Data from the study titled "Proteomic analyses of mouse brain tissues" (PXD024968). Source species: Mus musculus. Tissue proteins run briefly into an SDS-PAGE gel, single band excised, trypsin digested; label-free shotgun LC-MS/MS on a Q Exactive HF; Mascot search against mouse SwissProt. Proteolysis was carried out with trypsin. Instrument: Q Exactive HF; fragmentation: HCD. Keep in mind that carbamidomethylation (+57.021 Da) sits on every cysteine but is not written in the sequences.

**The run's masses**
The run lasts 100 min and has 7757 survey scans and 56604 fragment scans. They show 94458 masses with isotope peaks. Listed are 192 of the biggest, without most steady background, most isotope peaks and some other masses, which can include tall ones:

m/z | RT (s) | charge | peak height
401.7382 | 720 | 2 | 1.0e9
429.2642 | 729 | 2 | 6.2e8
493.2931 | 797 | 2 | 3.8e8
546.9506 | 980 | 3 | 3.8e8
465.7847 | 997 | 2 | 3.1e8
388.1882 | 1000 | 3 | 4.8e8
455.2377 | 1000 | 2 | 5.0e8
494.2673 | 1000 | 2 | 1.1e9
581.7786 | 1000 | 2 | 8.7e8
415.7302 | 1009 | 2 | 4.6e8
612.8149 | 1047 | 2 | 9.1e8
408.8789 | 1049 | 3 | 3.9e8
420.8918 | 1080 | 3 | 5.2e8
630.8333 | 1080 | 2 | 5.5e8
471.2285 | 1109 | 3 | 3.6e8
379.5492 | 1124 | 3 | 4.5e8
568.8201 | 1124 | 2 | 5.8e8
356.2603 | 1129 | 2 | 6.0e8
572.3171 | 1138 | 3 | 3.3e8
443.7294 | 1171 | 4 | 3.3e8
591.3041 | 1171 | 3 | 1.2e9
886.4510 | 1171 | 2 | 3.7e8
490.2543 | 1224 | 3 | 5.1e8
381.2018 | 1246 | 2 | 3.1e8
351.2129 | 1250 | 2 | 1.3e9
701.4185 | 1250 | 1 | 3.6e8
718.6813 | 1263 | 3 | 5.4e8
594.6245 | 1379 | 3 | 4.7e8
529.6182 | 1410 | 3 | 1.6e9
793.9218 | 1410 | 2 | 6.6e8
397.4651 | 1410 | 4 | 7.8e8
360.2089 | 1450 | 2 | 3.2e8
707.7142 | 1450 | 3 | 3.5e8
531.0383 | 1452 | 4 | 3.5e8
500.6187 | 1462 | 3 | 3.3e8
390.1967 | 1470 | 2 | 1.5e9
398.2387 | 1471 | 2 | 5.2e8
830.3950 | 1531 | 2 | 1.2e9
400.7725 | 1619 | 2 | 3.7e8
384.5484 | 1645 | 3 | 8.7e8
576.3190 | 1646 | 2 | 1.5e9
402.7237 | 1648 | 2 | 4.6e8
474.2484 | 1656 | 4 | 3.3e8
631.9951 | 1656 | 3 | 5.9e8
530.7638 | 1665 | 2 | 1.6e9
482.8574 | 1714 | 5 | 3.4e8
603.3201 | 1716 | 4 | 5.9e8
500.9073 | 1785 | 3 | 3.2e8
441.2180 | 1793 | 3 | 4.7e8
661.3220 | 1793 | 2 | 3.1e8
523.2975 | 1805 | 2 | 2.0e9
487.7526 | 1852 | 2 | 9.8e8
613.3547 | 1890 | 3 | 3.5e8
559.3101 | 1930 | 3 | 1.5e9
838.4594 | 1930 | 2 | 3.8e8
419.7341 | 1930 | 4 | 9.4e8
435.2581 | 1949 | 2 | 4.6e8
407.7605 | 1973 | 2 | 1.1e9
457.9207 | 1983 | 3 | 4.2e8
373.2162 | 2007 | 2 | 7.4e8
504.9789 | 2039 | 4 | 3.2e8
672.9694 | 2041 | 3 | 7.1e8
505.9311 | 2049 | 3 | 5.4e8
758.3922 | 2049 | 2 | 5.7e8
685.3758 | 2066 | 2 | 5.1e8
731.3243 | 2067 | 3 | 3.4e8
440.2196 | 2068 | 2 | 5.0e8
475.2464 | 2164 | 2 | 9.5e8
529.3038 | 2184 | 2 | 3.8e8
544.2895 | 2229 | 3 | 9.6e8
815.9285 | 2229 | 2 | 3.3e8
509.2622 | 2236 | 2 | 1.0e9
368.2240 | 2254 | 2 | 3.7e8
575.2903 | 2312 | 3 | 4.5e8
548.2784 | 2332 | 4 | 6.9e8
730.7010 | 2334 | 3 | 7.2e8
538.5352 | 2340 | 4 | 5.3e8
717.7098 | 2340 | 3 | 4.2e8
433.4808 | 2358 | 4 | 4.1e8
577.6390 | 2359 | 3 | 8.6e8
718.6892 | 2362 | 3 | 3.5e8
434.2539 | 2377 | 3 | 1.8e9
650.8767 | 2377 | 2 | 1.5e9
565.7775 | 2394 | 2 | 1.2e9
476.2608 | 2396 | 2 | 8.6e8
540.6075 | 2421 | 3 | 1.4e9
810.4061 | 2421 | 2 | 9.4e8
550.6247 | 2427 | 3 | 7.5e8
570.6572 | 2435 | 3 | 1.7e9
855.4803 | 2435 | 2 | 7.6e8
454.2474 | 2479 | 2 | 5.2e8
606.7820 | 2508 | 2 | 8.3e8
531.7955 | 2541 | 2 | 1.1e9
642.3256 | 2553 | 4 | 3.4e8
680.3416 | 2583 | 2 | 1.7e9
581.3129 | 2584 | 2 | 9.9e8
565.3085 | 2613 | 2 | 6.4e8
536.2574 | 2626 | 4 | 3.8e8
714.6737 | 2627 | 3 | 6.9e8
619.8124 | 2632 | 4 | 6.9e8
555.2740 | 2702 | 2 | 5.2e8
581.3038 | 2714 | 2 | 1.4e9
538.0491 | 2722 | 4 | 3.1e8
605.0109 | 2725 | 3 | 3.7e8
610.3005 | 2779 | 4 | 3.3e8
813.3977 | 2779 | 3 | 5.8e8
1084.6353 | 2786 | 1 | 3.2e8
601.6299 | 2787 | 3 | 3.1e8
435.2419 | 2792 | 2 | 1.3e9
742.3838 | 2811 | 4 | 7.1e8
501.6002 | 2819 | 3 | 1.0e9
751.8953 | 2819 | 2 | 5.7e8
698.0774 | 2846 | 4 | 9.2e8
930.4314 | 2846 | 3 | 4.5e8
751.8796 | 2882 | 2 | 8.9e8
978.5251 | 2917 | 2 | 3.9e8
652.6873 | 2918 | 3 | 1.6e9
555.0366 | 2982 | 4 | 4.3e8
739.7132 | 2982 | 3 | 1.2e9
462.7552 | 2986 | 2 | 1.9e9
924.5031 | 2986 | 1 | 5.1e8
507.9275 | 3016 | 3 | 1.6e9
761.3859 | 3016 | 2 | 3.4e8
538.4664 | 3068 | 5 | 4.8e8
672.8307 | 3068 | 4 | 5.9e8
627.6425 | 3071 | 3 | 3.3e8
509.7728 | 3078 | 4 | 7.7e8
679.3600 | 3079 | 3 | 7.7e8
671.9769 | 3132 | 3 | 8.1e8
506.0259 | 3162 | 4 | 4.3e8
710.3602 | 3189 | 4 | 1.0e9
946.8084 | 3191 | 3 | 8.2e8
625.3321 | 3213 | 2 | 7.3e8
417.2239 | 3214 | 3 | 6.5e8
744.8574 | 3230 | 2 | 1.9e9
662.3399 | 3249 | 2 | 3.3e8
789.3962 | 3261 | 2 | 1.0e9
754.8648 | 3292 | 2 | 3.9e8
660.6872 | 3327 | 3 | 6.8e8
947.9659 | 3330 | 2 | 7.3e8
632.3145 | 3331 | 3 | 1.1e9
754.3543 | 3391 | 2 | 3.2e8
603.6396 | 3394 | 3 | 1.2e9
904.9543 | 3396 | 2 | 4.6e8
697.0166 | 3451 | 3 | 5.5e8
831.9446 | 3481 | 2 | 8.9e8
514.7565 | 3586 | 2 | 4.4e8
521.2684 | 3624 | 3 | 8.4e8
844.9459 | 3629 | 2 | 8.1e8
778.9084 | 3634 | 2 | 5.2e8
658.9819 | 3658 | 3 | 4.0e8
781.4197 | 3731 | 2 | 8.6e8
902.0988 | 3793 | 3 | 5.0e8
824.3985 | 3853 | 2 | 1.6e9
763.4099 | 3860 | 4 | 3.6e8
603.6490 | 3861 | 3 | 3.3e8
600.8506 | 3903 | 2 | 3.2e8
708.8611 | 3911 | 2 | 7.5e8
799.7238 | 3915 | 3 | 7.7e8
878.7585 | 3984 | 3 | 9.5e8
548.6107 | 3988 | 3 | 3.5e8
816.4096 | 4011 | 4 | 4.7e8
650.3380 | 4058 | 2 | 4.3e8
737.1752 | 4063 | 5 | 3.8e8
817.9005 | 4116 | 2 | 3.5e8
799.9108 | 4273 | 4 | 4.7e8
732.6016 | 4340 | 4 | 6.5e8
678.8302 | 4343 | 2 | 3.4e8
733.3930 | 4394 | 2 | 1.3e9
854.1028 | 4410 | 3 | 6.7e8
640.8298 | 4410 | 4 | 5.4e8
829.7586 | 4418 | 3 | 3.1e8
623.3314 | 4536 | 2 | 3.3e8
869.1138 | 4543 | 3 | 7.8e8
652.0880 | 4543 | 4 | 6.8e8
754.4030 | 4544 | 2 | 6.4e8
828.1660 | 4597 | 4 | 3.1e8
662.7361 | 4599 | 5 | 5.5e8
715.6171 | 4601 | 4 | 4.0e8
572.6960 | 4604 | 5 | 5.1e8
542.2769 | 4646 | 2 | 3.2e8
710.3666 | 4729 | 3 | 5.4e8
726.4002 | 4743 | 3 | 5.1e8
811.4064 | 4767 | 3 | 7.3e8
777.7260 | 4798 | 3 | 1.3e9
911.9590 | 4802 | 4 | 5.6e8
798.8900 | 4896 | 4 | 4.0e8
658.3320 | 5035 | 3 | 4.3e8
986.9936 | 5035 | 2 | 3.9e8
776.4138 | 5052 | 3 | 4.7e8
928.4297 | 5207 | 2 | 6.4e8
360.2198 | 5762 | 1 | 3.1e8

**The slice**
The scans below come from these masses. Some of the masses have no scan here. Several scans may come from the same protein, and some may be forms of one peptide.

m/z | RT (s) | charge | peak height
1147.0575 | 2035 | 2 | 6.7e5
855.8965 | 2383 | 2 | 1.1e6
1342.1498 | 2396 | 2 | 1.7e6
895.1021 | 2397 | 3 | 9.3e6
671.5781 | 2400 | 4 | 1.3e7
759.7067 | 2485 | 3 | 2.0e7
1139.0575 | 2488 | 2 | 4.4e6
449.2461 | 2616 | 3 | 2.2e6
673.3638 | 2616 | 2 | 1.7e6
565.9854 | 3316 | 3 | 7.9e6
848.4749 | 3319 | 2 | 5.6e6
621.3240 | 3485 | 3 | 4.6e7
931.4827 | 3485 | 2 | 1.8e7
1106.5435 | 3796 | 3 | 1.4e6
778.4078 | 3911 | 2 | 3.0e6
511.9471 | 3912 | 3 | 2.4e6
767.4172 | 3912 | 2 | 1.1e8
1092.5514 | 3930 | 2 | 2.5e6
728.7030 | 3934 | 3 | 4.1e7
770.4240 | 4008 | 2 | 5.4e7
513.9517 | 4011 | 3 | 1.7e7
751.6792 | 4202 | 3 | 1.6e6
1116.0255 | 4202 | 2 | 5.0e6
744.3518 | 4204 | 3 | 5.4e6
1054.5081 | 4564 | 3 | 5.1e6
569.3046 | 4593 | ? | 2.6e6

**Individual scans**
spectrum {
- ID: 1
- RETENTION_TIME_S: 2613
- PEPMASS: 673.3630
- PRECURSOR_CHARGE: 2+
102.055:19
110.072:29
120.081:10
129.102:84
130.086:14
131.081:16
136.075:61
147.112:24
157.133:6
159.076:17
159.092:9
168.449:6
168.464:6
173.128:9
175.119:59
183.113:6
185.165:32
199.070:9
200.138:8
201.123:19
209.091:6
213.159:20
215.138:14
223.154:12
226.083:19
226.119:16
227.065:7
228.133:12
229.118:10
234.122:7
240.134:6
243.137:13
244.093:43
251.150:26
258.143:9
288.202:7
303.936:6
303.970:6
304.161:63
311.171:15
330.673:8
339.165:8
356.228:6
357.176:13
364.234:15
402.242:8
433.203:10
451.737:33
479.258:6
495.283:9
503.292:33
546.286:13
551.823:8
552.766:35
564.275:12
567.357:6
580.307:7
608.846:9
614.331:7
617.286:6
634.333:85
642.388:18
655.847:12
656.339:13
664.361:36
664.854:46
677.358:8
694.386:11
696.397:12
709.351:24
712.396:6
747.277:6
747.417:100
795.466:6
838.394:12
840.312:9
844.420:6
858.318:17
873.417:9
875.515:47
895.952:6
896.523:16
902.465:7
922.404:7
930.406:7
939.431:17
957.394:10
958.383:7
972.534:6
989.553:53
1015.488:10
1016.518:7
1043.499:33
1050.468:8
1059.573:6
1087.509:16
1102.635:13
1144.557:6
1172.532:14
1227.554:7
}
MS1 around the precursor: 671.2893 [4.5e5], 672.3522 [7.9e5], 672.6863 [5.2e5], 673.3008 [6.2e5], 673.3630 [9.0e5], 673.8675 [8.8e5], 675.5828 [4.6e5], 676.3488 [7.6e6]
Annotation: 175.119 -> y1; 288.202 -> y2; 402.242 -> y3; 503.292 -> y4; 634.333 -> y5; 747.417 -> y6; 875.515 -> y7; 989.553 -> y8; 495.283 -> y8++; 1102.635 -> y9; 551.823 -> y9++; 608.846 -> y10++; 244.093 -> b2; 357.176 -> b3; 712.396 -> b6; 972.534 -> y8-NH3; 226.083 -> b2-H2O; 227.065 -> b2-NH3; 339.165 -> b3-H2O; 694.386 -> b6-H2O; 102.055 -> a1; 664.361 -> precursor-H2O++; 664.854 -> precursor-NH3++; 356.228 -> int LNK
Proposed peptide: ENLNKLMTNLR
Match probability: 90%
Protein: Myosin-1 (Myh1, Q5SX40) (or a close relative)
Another precursor seems to contribute: ESHDSTSNVYTVELHIGK [z=3] - 147.112 -> y1; 567.357 -> y5; 795.466 -> y7; 858.318 -> b8; 896.523 -> y8; 957.394 -> b9

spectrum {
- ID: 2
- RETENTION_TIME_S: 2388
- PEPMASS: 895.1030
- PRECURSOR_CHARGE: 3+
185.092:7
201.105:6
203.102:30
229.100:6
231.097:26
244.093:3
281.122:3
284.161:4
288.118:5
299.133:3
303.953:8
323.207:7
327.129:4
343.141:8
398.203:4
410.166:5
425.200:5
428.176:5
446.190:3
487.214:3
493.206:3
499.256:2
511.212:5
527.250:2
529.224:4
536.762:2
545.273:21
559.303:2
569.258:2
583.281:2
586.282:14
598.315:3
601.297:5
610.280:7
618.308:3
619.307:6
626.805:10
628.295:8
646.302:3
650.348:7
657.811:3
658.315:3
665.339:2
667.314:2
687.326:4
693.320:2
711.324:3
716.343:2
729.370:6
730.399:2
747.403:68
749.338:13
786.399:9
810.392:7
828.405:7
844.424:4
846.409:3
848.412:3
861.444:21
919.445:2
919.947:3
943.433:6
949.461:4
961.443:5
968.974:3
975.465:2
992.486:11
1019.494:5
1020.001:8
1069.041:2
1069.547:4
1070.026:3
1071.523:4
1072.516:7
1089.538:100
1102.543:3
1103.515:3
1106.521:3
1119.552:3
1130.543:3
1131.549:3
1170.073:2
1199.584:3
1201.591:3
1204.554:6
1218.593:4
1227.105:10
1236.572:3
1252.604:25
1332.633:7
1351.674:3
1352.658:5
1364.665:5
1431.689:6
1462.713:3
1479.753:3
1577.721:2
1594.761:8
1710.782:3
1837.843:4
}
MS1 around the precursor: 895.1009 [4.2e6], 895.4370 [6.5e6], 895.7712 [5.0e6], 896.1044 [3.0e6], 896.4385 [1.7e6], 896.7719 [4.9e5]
Annotation: 425.200 -> y3; 650.348 -> y5; 747.403 -> y6; 861.444 -> y7; 992.486 -> y8; 1252.604 -> y10; 626.805 -> y10++; 1351.674 -> y11; 1479.753 -> y12; 1837.843 -> y15; 919.445 -> y15++; 968.974 -> y16++; 1019.494 -> y17++; 1069.041 -> y18++; 1119.552 -> y19++; 1170.073 -> y20++; 1227.105 -> y22++; 231.097 -> b2; 288.118 -> b3; 446.190 -> b5; 646.302 -> b7; 846.409 -> b9; 1089.538 -> b11; 545.273 -> b11++; 1204.554 -> b12; 1332.633 -> b13; 1431.689 -> b14; 716.343 -> b14++; 1594.761 -> b15; 844.424 -> y7-NH3; 975.465 -> y8-NH3; 1462.713 -> y12-NH3; 1218.593 -> y22-NH3++; 327.129 -> b4-H2O; 428.176 -> b5-H2O; 529.224 -> b6-H2O; 628.295 -> b7-H2O; 828.405 -> b9-H2O; 1071.523 -> b11-H2O; 1072.516 -> b11-NH3; 536.762 -> b11-NH3++; 657.811 -> b13-H2O++; 658.315 -> b13-NH3++; 1577.721 -> b15-NH3; 203.102 -> a2; 618.308 -> a7; 201.105 -> int PM-CO; 229.100 -> int PM; 244.093 -> int DQ; 323.207 -> int PPK; 343.141 -> int PMN; 487.214 -> int KDDQ; 601.297 -> int PPKYD; 665.339 -> int PMNPPK; 919.947 -> y15++ iso1; 1020.001 -> y17++ iso1; 1069.547 -> y18++ iso1
Proposed peptide: TEGGTTVTVKDDQVYPMNPPKYDK
Match probability: 98%
Protein: Myosin-1 (Myh1, Q5SX40)

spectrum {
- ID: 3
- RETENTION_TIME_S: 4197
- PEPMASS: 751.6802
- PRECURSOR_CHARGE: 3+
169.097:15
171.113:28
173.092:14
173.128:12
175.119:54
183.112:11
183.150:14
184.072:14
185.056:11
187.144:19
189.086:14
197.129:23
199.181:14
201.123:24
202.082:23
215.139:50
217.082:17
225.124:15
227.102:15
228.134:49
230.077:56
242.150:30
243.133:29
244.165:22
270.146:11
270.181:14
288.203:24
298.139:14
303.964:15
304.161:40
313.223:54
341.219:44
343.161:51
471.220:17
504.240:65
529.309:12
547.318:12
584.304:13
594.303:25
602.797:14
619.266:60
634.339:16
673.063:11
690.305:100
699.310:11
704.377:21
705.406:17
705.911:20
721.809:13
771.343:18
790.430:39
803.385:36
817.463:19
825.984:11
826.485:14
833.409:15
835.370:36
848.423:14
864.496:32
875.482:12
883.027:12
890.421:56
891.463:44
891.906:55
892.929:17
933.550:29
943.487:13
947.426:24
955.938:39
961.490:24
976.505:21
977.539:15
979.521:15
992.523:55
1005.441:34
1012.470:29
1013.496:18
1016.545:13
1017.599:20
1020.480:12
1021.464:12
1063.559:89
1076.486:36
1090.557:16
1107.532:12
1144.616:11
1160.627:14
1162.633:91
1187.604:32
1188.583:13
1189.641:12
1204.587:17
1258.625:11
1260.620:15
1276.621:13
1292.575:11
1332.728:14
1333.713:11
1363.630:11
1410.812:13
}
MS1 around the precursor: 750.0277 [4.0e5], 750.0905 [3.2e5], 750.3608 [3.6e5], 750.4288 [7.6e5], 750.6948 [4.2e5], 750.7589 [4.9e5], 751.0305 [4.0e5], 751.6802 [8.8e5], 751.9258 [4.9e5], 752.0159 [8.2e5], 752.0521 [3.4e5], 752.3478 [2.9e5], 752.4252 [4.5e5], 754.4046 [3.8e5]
Annotation: nothing assigned
Proposed peptide: no peptide assigned

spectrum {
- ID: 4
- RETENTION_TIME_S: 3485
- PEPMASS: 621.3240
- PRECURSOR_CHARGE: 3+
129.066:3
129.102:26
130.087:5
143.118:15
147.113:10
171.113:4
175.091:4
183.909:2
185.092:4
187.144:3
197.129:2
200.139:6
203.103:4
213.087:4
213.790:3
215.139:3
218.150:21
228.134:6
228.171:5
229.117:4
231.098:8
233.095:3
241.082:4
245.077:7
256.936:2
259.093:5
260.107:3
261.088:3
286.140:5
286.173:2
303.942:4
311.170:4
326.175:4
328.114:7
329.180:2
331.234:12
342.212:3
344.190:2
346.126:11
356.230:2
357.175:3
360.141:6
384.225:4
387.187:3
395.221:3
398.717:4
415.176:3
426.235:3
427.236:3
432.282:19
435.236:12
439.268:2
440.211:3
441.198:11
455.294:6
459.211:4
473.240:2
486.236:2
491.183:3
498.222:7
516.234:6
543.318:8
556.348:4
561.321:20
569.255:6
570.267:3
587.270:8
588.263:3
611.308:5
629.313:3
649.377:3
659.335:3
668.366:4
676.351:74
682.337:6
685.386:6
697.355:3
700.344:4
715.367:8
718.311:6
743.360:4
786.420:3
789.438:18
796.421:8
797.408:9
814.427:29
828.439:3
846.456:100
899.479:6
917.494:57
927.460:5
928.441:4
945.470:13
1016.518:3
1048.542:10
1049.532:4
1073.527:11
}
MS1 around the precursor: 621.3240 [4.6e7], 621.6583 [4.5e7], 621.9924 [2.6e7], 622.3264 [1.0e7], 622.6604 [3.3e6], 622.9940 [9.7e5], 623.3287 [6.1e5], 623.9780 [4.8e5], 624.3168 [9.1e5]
Annotation: 147.113 -> y1; 218.150 -> y2; 331.234 -> y3; 432.282 -> y4; 561.321 -> y5; 676.351 -> y6; 789.438 -> y7; 395.221 -> y7++; 846.456 -> y8; 917.494 -> y9; 1048.542 -> y10; 228.171 -> b2; 342.212 -> b3; 455.294 -> b4; 556.348 -> b5; 685.386 -> b6; 814.427 -> b7; 945.470 -> b8; 473.240 -> b8++; 1016.518 -> b9; 1073.527 -> b10; 129.102 -> y1-H2O; 130.087 -> y1-NH3; 200.139 -> y2-H2O; 543.318 -> y5-H2O; 828.439 -> y8-H2O; 899.479 -> y9-H2O; 668.366 -> b6-NH3; 796.421 -> b7-H2O; 797.408 -> b7-NH3; 398.717 -> b7-H2O++; 927.460 -> b8-H2O; 928.441 -> b8-NH3; 129.066 -> int AG; 143.118 -> int GL-CO; 171.113 -> int GL; 187.144 -> int LT-CO; 197.129 -> int LT-H2O; 203.103 -> int TE-CO; 213.087 -> int TE-H2O; 215.139 -> int LT; 228.134 -> int NL; 229.117 -> int LD; 231.098 -> int TE; 233.095 -> int EM-CO; 241.082 -> int EE-H2O; 245.077 -> int DE; 259.093 -> int EE; 260.107 -> int MAG; 261.088 -> int EM; 286.140 -> int GLD; 286.173 -> int TIA; 311.170 -> int NLT-H2O; 328.114 -> int DET-H2O; 329.180 -> int NLT; 346.126 -> int DET; 356.230 -> int KNL; 357.175 -> int AGLD; 360.141 -> int TEE; 459.211 -> int LDET; 491.183 -> int TEEM
Proposed peptide: VKNLTEEMAGLDETIAK
Match probability: 99%
Protein: Myosin-1 (Myh1, Q5SX40) (or a close relative)

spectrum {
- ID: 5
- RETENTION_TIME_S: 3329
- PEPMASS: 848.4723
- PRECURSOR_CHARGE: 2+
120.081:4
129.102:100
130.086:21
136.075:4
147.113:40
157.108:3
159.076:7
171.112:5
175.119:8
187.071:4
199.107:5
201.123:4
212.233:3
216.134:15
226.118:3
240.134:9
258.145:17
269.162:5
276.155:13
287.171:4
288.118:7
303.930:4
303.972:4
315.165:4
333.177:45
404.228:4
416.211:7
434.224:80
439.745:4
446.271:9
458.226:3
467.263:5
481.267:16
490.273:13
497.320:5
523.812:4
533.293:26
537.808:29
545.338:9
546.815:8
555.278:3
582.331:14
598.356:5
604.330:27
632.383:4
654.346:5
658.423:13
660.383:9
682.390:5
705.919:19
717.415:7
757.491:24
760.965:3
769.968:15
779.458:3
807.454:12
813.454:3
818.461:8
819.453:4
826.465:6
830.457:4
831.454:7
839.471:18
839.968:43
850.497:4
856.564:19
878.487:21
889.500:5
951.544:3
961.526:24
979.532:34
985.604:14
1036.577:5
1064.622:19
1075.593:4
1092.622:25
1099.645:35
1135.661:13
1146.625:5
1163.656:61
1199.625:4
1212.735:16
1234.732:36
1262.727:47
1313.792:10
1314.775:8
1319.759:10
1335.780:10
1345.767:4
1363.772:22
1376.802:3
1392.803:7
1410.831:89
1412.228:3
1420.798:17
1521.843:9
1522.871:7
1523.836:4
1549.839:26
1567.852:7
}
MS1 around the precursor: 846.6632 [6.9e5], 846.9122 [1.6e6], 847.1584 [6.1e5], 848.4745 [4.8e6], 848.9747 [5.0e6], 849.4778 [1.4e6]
Annotation: 147.113 -> y1; 276.155 -> y2; 333.177 -> y3; 434.224 -> y4; 533.293 -> y5; 604.330 -> y6; 717.415 -> y7; 818.461 -> y8; 889.500 -> y9; 1036.577 -> y10; 1199.625 -> y11; 497.320 -> b4; 660.383 -> b5; 807.454 -> b6; 878.487 -> b7; 439.745 -> b7++; 979.532 -> b8; 490.273 -> b8++; 1092.622 -> b9; 546.815 -> b9++; 1163.656 -> b10; 582.331 -> b10++; 1262.727 -> b11; 1363.772 -> b12; 682.390 -> b12++; 1420.798 -> b13; 1549.839 -> b14; 129.102 -> y1-H2O; 130.086 -> y1-NH3; 258.145 -> y2-H2O; 315.165 -> y3-H2O; 416.211 -> y4-H2O; 1521.843 -> y14-H2O; 961.526 -> b8-H2O; 481.267 -> b8-H2O++; 1075.593 -> b9-NH3; 537.808 -> b9-H2O++; 1146.625 -> b10-NH3; 1345.767 -> b12-H2O; 779.458 -> a6; 850.497 -> a7; 951.544 -> a8; 1064.622 -> a9; 1135.661 -> a10; 1234.732 -> a11; 1335.780 -> a12; 1392.803 -> a13; 839.471 -> precursor-H2O++; 839.968 -> precursor-NH3++; 159.076 -> int TG; 171.112 -> int AV; 187.071 -> int GE; 201.123 -> int VT; 288.118 -> int TGE; 120.081 -> imm(F); 136.075 -> imm(Y)
Proposed peptide: RVIQYFATIAVTGEK
Match probability: 99%
Protein: Myosin-1 (Myh1, Q5SX40)

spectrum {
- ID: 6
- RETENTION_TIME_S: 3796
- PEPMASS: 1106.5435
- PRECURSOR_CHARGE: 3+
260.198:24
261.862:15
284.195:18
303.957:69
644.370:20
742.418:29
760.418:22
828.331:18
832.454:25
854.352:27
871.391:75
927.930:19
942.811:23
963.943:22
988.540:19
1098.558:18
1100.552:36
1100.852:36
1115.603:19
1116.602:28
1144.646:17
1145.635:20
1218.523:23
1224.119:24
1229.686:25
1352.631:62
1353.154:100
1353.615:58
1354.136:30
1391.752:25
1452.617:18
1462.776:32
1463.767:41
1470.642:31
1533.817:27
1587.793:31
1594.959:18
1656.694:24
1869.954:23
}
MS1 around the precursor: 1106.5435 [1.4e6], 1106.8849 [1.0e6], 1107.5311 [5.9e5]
Annotation: 260.198 -> y2; 760.418 -> y7; 988.540 -> y9; 1116.602 -> y10; 1229.686 -> y11; 1463.767 -> y13; 1224.119 -> y23++; 871.391 -> b7; 927.930 -> b17++; 742.418 -> y7-H2O; 1098.558 -> y10-H2O; 854.352 -> b7-NH3; 1452.617 -> b13-NH3; 1100.552 -> precursor-H2O+++; 1100.852 -> precursor-NH3+++
Proposed peptide: QREEQAEPDGTEVADKAAYLQN[Deamidated]LNSADLLK
Match probability: 35%
Protein: Myosin-1 (Myh1, Q5SX40), if the peptide is right

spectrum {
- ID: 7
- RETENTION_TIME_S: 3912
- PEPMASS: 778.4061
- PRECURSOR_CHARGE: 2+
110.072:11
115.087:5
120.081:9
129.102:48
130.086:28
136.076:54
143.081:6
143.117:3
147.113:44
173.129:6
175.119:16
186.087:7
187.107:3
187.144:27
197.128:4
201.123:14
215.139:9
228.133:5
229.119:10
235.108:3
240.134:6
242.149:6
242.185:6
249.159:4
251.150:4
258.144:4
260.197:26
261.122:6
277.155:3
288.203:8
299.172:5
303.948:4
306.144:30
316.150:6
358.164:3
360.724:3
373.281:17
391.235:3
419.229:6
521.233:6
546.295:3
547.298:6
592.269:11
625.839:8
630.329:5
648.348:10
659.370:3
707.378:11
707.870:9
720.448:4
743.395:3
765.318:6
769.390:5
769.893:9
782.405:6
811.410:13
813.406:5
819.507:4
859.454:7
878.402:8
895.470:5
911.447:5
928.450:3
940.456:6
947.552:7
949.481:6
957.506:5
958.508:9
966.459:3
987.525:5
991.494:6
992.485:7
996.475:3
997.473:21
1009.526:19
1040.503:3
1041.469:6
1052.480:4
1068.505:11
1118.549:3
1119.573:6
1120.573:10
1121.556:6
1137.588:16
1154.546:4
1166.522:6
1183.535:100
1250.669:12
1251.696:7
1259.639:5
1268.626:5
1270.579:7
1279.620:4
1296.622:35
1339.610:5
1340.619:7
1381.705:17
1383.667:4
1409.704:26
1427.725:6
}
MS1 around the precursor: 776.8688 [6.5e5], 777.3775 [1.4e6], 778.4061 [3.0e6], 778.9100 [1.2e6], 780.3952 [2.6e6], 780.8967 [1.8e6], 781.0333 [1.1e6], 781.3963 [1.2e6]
Annotation: nothing assigned
Proposed peptide: no peptide assigned

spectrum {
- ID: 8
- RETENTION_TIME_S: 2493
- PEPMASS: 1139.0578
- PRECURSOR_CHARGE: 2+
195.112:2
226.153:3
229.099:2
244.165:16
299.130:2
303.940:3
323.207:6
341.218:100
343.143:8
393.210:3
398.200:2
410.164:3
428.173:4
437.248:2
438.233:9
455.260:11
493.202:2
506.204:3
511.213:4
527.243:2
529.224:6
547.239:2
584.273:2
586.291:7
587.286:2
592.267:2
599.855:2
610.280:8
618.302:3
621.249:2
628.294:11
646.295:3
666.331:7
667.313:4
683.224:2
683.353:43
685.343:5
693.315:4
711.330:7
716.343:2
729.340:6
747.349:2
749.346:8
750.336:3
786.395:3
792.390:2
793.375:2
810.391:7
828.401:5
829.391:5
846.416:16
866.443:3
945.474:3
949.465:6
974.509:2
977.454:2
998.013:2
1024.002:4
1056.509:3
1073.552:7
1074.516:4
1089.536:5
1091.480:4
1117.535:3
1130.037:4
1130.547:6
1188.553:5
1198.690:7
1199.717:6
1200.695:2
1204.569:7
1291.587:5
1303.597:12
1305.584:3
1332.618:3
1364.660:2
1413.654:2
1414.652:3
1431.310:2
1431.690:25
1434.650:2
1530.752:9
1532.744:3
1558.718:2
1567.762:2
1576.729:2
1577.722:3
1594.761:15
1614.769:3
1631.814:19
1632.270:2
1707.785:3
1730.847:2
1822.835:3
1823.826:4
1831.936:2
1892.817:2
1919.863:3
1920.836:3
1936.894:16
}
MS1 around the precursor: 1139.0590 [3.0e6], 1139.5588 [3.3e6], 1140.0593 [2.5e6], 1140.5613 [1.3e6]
Compared with scan 2, the neutral mass is about 406.19 Da lighter. Shared peaks include that scan's b7, b9, b11, b12, b13, b14, b14++ and b15. Moved by the same mass: scan 2's y5 to 244.165 (y2 here), y6 to 341.218 (y3 here), y7 to 455.260 (y4 here), y8 to 586.291 (y5 here), y11 to 945.474 (y8 here).
Annotation: 244.165 -> y2; 341.218 -> y3; 455.260 -> y4; 586.291 -> y5; 683.353 -> y6; 945.474 -> y8; 1073.552 -> y9; 1188.553 -> y10; 1303.597 -> y11; 1530.752 -> y13; 1631.814 -> y14; 1730.847 -> y15; 1831.936 -> y16; 1024.002 -> y19++; 547.239 -> b6; 646.295 -> b7; 747.349 -> b8; 846.416 -> b9; 974.509 -> b10; 1089.536 -> b11; 1204.569 -> b12; 1332.618 -> b13; 1431.690 -> b14; 716.343 -> b14++; 1594.761 -> b15; 1822.835 -> b17; 1936.894 -> b18; 226.153 -> y2-H2O; 323.207 -> y3-H2O; 437.248 -> y4-H2O; 438.233 -> y4-NH3; 666.331 -> y6-NH3; 829.391 -> y7-NH3; 1056.509 -> y9-NH3; 1614.769 -> y14-NH3; 428.173 -> b5-H2O; 529.224 -> b6-H2O; 628.294 -> b7-H2O; 729.340 -> b8-H2O; 828.401 -> b9-H2O; 1414.652 -> b14-NH3; 1576.729 -> b15-H2O; 1577.722 -> b15-NH3; 1919.863 -> b18-NH3; 1130.037 -> precursor-H2O++; 1130.547 -> precursor-NH3++; 195.112 -> int PP; 229.099 -> int PM; 343.143 -> int PMN; 506.204 -> int YPMN; 1823.826 -> b17 iso1
Proposed peptide: TEGGTTVTVKDDQVYPMNPPK
Match probability: 99%
Protein: Myosin-1 (Myh1, Q5SX40)

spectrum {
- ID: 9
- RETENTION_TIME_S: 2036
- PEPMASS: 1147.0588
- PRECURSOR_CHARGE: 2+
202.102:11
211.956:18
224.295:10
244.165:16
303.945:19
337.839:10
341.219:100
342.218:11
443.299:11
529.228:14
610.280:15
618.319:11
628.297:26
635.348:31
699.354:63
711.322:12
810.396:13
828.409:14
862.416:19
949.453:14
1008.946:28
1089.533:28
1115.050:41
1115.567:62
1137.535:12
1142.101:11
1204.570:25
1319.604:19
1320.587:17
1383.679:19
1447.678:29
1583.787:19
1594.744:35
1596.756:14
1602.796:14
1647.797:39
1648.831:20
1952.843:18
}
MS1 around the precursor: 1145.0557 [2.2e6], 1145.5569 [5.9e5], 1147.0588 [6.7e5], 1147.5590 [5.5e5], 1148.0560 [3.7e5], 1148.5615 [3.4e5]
Relative to scan 8, this peptide measures about 16.00 Da heavier. Shared peaks include scan 8's b11, b12, b15, y2 and y3. Moved by the same mass: that scan's y6 to 699.354, y11 to 1319.604, y14 to 1647.797.
Annotation: 244.165 -> y2; 341.219 -> y3; 699.354 -> y6; 862.416 -> y7; 1319.604 -> y11; 1447.678 -> y12; 1647.797 -> y14; 1089.533 -> b11; 1204.570 -> b12; 1594.744 -> b15; 635.348 -> y6-CH4SO; 529.228 -> b6-H2O; 628.297 -> b7-H2O; 828.409 -> b9-H2O; 1115.050 -> precursor-CH4SO++
Proposed peptide: TEGGTTVTVKDDQVYPM[Oxidation]NPPK
Match probability: 90%
Protein: Myosin-1 (Myh1, Q5SX40)

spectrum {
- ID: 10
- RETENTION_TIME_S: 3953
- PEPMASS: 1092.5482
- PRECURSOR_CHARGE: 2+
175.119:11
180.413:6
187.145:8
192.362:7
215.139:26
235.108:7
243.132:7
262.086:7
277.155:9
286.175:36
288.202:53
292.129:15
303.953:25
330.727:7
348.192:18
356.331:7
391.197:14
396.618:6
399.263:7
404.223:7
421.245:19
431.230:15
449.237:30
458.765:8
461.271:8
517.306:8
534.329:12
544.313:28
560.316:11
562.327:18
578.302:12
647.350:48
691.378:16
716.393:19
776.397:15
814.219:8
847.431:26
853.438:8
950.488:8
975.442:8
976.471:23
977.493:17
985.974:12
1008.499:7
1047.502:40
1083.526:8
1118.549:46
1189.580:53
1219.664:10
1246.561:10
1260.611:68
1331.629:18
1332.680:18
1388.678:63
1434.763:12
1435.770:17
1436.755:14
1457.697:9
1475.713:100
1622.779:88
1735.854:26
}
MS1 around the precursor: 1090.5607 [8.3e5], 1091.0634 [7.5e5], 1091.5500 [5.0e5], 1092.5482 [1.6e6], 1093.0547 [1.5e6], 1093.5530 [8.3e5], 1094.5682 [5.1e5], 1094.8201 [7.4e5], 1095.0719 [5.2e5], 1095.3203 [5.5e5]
Annotation: 560.316 -> y7; 647.350 -> y8; 776.397 -> y9; 847.431 -> y10; 976.471 -> y11; 1047.502 -> y12; 1118.549 -> y13; 1189.580 -> y14; 1260.611 -> y15; 1331.629 -> y16; 1388.678 -> y17; 1475.713 -> y18; 1622.779 -> y19; 1735.854 -> y20; 215.139 -> b2; 286.175 -> b3; 449.237 -> b4; 562.327 -> b5; 853.438 -> b8; 1457.697 -> y18-H2O; 431.230 -> b4-H2O; 544.313 -> b5-H2O; 691.378 -> b6-H2O; 977.493 -> b10-H2O; 187.145 -> a2; 421.245 -> a4; 534.329 -> a5; 1083.526 -> precursor-H2O++; 235.108 -> int AY; 277.155 -> int YL; 292.129 -> int FSG; 348.192 -> int LAY
Proposed peptide: TLAYLFSGAAAAAEAESGGGGGKK
Match probability: 99%
Protein: Myosin-1 (Myh1, Q5SX40)

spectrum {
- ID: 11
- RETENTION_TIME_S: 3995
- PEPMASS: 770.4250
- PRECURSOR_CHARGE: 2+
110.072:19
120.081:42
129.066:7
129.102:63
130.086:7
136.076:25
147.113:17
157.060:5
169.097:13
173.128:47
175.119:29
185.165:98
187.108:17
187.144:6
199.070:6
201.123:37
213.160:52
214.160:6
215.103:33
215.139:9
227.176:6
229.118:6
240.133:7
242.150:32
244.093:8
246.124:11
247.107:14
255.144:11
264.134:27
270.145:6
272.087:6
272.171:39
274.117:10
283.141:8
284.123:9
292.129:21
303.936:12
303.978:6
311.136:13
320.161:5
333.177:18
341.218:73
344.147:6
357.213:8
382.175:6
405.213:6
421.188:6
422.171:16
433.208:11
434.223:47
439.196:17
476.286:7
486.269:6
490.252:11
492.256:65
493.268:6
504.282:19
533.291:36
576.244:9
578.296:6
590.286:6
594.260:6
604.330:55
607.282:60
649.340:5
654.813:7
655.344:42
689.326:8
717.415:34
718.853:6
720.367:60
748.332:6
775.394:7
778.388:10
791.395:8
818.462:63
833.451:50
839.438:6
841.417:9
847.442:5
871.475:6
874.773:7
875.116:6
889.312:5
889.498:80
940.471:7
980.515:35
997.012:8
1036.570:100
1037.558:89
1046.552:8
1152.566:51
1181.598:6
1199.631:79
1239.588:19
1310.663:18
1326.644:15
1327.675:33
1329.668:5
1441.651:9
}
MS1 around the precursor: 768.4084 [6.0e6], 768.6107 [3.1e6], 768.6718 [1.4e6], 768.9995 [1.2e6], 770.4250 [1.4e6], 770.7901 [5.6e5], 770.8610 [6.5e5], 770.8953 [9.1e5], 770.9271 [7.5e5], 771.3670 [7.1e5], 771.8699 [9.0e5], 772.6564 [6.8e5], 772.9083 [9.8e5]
Compared with scan 5, the neutral mass is about 156.09 Da lighter. The peaks in common include scan 5's y4, y5, y6, y7, y8, y9, y10 and y11. Moved by the same mass: scan 5's b4 to 341.218 (b3 here), b5 to 504.282 (b4 here).
Annotation: 147.113 -> y1; 333.177 -> y3; 434.223 -> y4; 533.291 -> y5; 604.330 -> y6; 717.415 -> y7; 818.462 -> y8; 889.498 -> y9; 1036.570 -> y10; 1199.631 -> y11; 213.160 -> b2; 341.218 -> b3; 504.282 -> b4; 129.102 -> y1-H2O; 130.086 -> y1-NH3; 1310.663 -> y12-NH3; 655.344 -> y12-H2O++; 486.269 -> b4-H2O; 185.165 -> a2; 476.286 -> a4; 173.128 -> int VT-CO; 187.144 -> int TI-CO; 201.123 -> int VT; 215.139 -> int TI; 242.150 -> int IQ; 264.134 -> int QY-CO; 292.129 -> int QY; 320.161 -> int FAT; 357.213 -> int ATIA; 382.175 -> int YFA; 405.213 -> int IQY; 439.196 -> int QYF; 120.081 -> imm(F); 136.076 -> imm(Y)
Proposed peptide: VIQYFATIAVTGEK
Match probability: 99%
Protein: Myosin-1 (Myh1, Q5SX40)

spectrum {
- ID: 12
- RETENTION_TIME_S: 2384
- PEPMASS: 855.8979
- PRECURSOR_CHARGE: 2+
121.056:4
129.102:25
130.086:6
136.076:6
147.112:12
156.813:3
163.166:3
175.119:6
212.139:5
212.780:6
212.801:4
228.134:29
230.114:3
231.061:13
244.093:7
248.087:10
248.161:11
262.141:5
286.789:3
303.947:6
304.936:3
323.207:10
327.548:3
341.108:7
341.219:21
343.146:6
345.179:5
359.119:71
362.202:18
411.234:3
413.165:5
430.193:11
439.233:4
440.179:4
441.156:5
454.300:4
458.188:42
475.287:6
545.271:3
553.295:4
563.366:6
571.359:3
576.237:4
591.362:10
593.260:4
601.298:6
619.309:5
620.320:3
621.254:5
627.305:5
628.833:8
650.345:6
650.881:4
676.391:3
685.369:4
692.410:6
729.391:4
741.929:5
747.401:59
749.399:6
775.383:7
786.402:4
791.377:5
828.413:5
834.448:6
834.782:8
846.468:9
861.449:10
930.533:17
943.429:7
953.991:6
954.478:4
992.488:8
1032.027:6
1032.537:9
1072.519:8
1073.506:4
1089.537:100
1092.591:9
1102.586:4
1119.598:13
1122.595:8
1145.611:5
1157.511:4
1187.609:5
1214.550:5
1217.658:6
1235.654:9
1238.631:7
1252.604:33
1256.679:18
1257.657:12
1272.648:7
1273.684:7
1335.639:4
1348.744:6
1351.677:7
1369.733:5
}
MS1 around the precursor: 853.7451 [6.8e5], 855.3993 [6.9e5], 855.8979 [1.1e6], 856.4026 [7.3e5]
Annotation: 147.112 -> y1; 262.141 -> y2; 553.295 -> y4; 650.345 -> y5; 747.401 -> y6; 861.449 -> y7; 992.488 -> y8; 1089.537 -> y9; 545.271 -> y9++; 1252.604 -> y10; 1351.677 -> y11; 231.061 -> b2; 359.119 -> b3; 458.188 -> b4; 621.254 -> b5; 129.102 -> y1-H2O; 130.086 -> y1-NH3; 729.391 -> y6-H2O; 1072.519 -> y9-NH3; 341.108 -> b3-H2O; 440.179 -> b4-H2O; 441.156 -> b4-NH3; 430.193 -> a4; 593.260 -> a5; 228.134 -> int QV; 244.093 -> int DQ; 323.207 -> int PPK; 601.298 -> int PPKYD; 136.076 -> imm(Y)
Proposed peptide: DDQVYPMNPPKYDK via the M+1 peak
Match probability: 99%
Protein: Myosin-1 (Myh1, Q5SX40)

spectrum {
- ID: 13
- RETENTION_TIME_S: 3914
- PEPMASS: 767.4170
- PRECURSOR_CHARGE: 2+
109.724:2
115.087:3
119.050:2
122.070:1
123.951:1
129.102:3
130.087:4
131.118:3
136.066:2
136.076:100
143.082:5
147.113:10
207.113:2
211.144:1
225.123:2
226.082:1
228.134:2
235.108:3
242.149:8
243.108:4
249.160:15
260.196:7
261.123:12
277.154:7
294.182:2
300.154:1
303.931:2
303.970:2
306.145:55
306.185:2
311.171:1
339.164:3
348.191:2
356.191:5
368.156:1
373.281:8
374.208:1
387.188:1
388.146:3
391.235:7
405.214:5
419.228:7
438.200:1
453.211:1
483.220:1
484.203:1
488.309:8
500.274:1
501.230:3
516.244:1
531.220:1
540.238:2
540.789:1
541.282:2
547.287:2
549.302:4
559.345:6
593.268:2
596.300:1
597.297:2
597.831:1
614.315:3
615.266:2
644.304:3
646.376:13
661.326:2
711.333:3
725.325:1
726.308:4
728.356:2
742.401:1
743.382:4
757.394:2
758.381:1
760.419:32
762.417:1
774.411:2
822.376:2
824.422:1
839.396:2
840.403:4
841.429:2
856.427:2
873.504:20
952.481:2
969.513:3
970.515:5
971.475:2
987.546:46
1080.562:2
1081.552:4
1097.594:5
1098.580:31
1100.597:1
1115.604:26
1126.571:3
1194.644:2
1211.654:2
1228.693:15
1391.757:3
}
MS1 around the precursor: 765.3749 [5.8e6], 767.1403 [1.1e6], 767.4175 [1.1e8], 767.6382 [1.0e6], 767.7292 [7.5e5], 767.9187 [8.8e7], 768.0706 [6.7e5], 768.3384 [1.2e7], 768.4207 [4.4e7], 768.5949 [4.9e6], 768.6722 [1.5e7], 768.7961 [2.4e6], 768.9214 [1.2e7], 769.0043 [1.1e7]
Annotation: 147.113 -> y1; 260.196 -> y2; 373.281 -> y3; 488.309 -> y4; 559.345 -> y5; 646.376 -> y6; 760.419 -> y7; 873.504 -> y8; 987.546 -> y9; 1115.604 -> y10; 1228.693 -> y11; 1391.757 -> y12; 143.082 -> b2; 306.145 -> b3; 419.228 -> b4; 547.287 -> b5; 661.326 -> b6; 774.411 -> b7; 129.102 -> y1-H2O; 130.087 -> y1-NH3; 742.401 -> y7-H2O; 970.515 -> y9-NH3; 1097.594 -> y10-H2O; 1098.580 -> y10-NH3; 549.302 -> y10-H2O++; 1211.654 -> y11-NH3; 644.304 -> b6-NH3; 757.394 -> b7-NH3; 115.087 -> a2; 391.235 -> a4; 207.113 -> int AY-CO; 228.134 -> int NL; 235.108 -> int AY; 242.149 -> int LQ; 243.108 -> int QN; 249.160 -> int YL-CO; 277.154 -> int YL; 300.154 -> int ADL; 348.191 -> int AYL; 356.191 -> int LQN; 387.188 -> int SADL; 388.146 -> int NSAD; 405.214 -> int YLQ; 136.076 -> imm(Y)
Proposed peptide: AAYLQNLNSADLLK
Match probability: 99%
Protein: Myosin-1 (Myh1, Q5SX40)

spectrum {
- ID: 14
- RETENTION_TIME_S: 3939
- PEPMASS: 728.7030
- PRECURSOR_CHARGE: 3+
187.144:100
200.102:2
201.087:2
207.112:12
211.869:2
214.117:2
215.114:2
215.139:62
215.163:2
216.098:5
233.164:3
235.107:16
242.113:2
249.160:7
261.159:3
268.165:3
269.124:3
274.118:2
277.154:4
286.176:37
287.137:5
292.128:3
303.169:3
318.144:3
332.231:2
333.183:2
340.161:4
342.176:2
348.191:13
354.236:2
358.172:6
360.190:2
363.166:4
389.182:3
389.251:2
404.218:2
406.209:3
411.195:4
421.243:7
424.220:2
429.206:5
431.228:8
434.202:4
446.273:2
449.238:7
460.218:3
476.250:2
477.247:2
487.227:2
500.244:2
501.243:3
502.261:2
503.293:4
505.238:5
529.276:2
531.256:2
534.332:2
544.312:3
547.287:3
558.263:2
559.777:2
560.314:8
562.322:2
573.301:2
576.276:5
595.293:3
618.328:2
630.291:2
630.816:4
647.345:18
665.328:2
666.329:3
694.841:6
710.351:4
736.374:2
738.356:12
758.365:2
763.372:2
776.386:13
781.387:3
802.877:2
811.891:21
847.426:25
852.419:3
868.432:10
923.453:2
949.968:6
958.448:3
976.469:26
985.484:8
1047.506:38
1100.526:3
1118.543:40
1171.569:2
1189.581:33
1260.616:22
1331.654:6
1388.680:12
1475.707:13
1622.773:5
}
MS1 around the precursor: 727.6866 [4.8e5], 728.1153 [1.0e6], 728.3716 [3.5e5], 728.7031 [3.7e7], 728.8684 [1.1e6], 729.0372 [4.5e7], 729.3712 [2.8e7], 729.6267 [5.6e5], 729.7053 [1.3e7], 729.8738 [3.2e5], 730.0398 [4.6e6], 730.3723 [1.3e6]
Same neutral mass as scan 10, in a different charge state and at about the same time. Shared peaks include that scan's y12, y13, y14, y15, y16, y17, y18 and y19.
Annotation: 332.231 -> y3; 389.251 -> y4; 446.273 -> y5; 503.293 -> y6; 560.314 -> y7; 647.345 -> y8; 776.386 -> y9; 847.426 -> y10; 424.220 -> y10++; 976.469 -> y11; 1047.506 -> y12; 1118.543 -> y13; 559.777 -> y13++; 1189.581 -> y14; 595.293 -> y14++; 1260.616 -> y15; 630.816 -> y15++; 1331.654 -> y16; 666.329 -> y16++; 1388.680 -> y17; 694.841 -> y17++; 1475.707 -> y18; 738.356 -> y18++; 1622.773 -> y19; 811.891 -> y19++; 868.432 -> y20++; 949.968 -> y21++; 985.484 -> y22++; 215.139 -> b2; 286.176 -> b3; 449.238 -> b4; 562.322 -> b5; 1100.526 -> y13-H2O; 1171.569 -> y14-H2O; 268.165 -> b3-H2O; 431.228 -> b4-H2O; 544.312 -> b5-H2O; 187.144 -> a2; 421.243 -> a4; 534.332 -> a5; 200.102 -> int GAA; 201.087 -> int AE; 207.112 -> int AY-CO; 214.117 -> int AAA; 216.098 -> int SGA; 233.164 -> int LF-CO; 235.107 -> int AY; 249.160 -> int YL-CO; 261.159 -> int LF; 274.118 -> int FSG-H2O; 277.154 -> int YL; 287.137 -> int SGAA; 292.128 -> int FSG; 348.191 -> int LAY; 363.166 -> int FSGA
Proposed peptide: TLAYLFSGAAAAAEAESGGGGGKK
Match probability: 99%
Protein: Myosin-1 (Myh1, Q5SX40)

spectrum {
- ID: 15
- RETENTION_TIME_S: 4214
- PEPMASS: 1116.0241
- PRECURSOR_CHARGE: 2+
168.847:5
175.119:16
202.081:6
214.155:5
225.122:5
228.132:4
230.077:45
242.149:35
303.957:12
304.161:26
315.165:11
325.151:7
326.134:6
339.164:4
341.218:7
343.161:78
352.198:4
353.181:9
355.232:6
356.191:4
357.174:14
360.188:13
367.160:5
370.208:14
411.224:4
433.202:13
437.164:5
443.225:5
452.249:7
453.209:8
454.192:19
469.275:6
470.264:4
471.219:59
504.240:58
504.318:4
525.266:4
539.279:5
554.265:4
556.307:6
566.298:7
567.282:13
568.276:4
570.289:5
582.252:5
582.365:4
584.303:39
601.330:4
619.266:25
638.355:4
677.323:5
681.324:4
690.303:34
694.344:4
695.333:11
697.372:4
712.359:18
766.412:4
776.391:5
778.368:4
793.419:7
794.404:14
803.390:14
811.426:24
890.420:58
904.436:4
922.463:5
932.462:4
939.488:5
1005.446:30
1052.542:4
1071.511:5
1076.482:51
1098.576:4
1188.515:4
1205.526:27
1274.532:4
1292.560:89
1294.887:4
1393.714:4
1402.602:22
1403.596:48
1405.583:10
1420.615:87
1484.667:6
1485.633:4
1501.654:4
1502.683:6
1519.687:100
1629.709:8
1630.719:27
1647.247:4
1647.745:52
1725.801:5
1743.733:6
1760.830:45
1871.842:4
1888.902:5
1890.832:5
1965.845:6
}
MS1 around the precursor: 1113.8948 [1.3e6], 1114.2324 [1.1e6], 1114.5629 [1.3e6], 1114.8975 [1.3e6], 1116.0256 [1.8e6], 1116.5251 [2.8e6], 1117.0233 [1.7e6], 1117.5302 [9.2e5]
Annotation: 175.119 -> y1; 304.161 -> y2; 433.202 -> y3; 504.240 -> y4; 619.266 -> y5; 690.303 -> y6; 803.390 -> y7; 890.420 -> y8; 1005.446 -> y9; 1076.482 -> y10; 1205.526 -> y11; 1292.560 -> y12; 1420.615 -> y13; 1519.687 -> y14; 1647.745 -> y15; 1760.830 -> y16; 230.077 -> b2; 343.161 -> b3; 471.219 -> b4; 584.303 -> b5; 712.359 -> b6; 811.426 -> b7; 939.488 -> b8; 1402.602 -> y13-H2O; 1403.596 -> y13-NH3; 1630.719 -> y15-NH3; 325.151 -> b3-H2O; 326.134 -> b3-NH3; 453.209 -> b4-H2O; 454.192 -> b4-NH3; 566.298 -> b5-H2O; 567.282 -> b5-NH3; 694.344 -> b6-H2O; 695.333 -> b6-NH3; 793.419 -> b7-H2O; 794.404 -> b7-NH3; 922.463 -> b8-NH3; 202.081 -> a2; 315.165 -> a3; 443.225 -> a4; 556.307 -> a5; 214.155 -> int LQ-CO; 228.132 -> int QV; 242.149 -> int LQ; 341.218 -> int LQV; 355.232 -> int LQL; 356.191 -> int QVQ; 357.174 -> int DLQ; 370.208 -> int QLQ; 469.275 -> int QLQV; 470.264 -> int DLQL
Proposed peptide: NDLQLQVQSEADSLADAEER
Match probability: 99%
Protein: Myosin-1 (Myh1, Q5SX40) (or a close relative)

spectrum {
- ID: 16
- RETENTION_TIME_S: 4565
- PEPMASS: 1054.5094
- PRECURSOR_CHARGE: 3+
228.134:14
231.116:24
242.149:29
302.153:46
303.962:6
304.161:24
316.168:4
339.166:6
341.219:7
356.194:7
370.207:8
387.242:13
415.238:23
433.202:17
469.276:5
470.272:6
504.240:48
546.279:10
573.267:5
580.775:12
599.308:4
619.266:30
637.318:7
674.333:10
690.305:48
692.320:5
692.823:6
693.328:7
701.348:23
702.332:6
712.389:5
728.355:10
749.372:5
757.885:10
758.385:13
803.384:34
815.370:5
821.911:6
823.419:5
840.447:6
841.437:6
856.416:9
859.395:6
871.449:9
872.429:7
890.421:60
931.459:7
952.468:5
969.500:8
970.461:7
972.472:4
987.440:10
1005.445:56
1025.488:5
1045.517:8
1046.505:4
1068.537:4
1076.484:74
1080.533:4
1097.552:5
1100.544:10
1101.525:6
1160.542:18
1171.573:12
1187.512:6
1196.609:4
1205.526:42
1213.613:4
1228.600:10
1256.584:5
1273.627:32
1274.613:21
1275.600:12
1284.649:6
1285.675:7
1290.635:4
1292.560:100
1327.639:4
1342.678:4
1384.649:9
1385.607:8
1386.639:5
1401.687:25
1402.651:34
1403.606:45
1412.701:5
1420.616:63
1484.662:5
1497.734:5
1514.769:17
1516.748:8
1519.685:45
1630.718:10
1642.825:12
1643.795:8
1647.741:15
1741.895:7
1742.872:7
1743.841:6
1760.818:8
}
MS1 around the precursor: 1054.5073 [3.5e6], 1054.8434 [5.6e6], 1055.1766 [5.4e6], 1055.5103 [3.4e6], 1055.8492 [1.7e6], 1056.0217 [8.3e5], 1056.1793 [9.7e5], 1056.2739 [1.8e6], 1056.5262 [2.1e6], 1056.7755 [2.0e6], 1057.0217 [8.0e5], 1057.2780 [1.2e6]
Relative to scan 15, the neutral mass is about 930.47 Da heavier. Recurring here: scan 15's y9, y10, y11, y12, y13, y14, y15 and y16. Shifted by that mass: that scan's b2 to 1160.542 (b10 here), b3 to 1273.627 (b11 here), b4 to 1401.687 (b12 here), b5 to 1514.769 (b13 here), b6 to 1642.825 (b14 here).
Annotation: 304.161 -> y2; 433.202 -> y3; 504.240 -> y4; 619.266 -> y5; 690.305 -> y6; 890.421 -> y8; 1005.445 -> y9; 1076.484 -> y10; 1205.526 -> y11; 1292.560 -> y12; 1420.616 -> y13; 1519.685 -> y14; 1647.741 -> y15; 1760.818 -> y16; 231.116 -> b2; 302.153 -> b3; 415.238 -> b4; 546.279 -> b5; 674.333 -> b6; 803.384 -> b7; 1045.517 -> b9; 1160.542 -> b10; 580.775 -> b10++; 1273.627 -> b11; 637.318 -> b11++; 1401.687 -> b12; 701.348 -> b12++; 1514.769 -> b13; 757.885 -> b13++; 1642.825 -> b14; 821.911 -> b14++; 1741.895 -> b15; 871.449 -> b15++; 987.440 -> y9-H2O; 1187.512 -> y11-H2O; 1630.718 -> y15-NH3; 815.370 -> y15-H2O++; 1384.649 -> b12-NH3; 1497.734 -> b13-NH3; 749.372 -> b13-NH3++; 387.242 -> a4; 228.134 -> int QV; 242.149 -> int LQ; 316.168 -> int ALM; 341.219 -> int LQV; 356.194 -> int QVQ; 370.207 -> int QLQ; 469.276 -> int QLQV; 758.385 -> b13++ iso1
Proposed peptide: MVALMQEKNDLQLQVQSEADSLADAEER
Match probability: 99%
Protein: Myosin-1 (Myh1, Q5SX40)

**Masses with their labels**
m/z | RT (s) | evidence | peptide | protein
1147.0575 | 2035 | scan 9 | TEGGTTVTVKDDQVYPM[Oxidation]NPPK | Myh1
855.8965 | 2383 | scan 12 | DDQVYPMNPPKYDK via the M+1 peak | Myh1
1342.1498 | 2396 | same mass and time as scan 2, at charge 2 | TEGGTTVTVKDDQVYPMNPPKYDK | Myh1
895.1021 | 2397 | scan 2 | TEGGTTVTVKDDQVYPMNPPKYDK | Myh1
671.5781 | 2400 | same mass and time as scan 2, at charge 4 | TEGGTTVTVKDDQVYPMNPPKYDK | Myh1
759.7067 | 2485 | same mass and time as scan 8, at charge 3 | TEGGTTVTVKDDQVYPMNPPK | Myh1
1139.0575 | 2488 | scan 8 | TEGGTTVTVKDDQVYPMNPPK | Myh1
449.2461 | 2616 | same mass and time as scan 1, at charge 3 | ENLNKLMTNLR | Myh1 (or a close relative)
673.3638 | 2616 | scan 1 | ENLNKLMTNLR | Myh1 (or a close relative)
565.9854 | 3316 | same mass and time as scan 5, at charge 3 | RVIQYFATIAVTGEK | Myh1
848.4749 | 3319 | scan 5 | RVIQYFATIAVTGEK | Myh1
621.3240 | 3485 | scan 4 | VKNLTEEMAGLDETIAK | Myh1 (or a close relative)
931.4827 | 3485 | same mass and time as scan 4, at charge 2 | VKNLTEEMAGLDETIAK | Myh1 (or a close relative)
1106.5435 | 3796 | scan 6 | QREEQAEPDGTEVADKAAYLQN[Deamidated]LNSADLLK (only a guess) | Myh1, if the peptide is right
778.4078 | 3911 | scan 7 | not assigned | -
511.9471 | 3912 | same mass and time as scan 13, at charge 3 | AAYLQNLNSADLLK | Myh1
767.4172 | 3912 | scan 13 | AAYLQNLNSADLLK | Myh1
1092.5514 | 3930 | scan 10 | TLAYLFSGAAAAAEAESGGGGGKK | Myh1
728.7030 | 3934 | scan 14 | TLAYLFSGAAAAAEAESGGGGGKK | Myh1
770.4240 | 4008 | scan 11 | VIQYFATIAVTGEK | Myh1
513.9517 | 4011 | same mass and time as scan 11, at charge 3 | VIQYFATIAVTGEK | Myh1
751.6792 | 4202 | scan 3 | not assigned | -
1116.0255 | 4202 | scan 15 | NDLQLQVQSEADSLADAEER | Myh1 (or a close relative)
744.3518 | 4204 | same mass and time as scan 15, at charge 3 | NDLQLQVQSEADSLADAEER | Myh1 (or a close relative)
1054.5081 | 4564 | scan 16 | MVALMQEKNDLQLQVQSEADSLADAEER | Myh1
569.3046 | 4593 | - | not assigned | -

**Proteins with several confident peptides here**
- Scans 1, 2, 4, 5, 8, 9, 10, 11, 12, 13, 14, 15 and 16: 11 peptides of Myosin-1 (Myh1, Q5SX40). These scans cover residues 64-87, 191-205, 387-400, 619-642, 660-670, 884-911 and 982-998 of its 1942 residues. 3 of the peptides could also come from a close relative. Scan 6 may belong here too.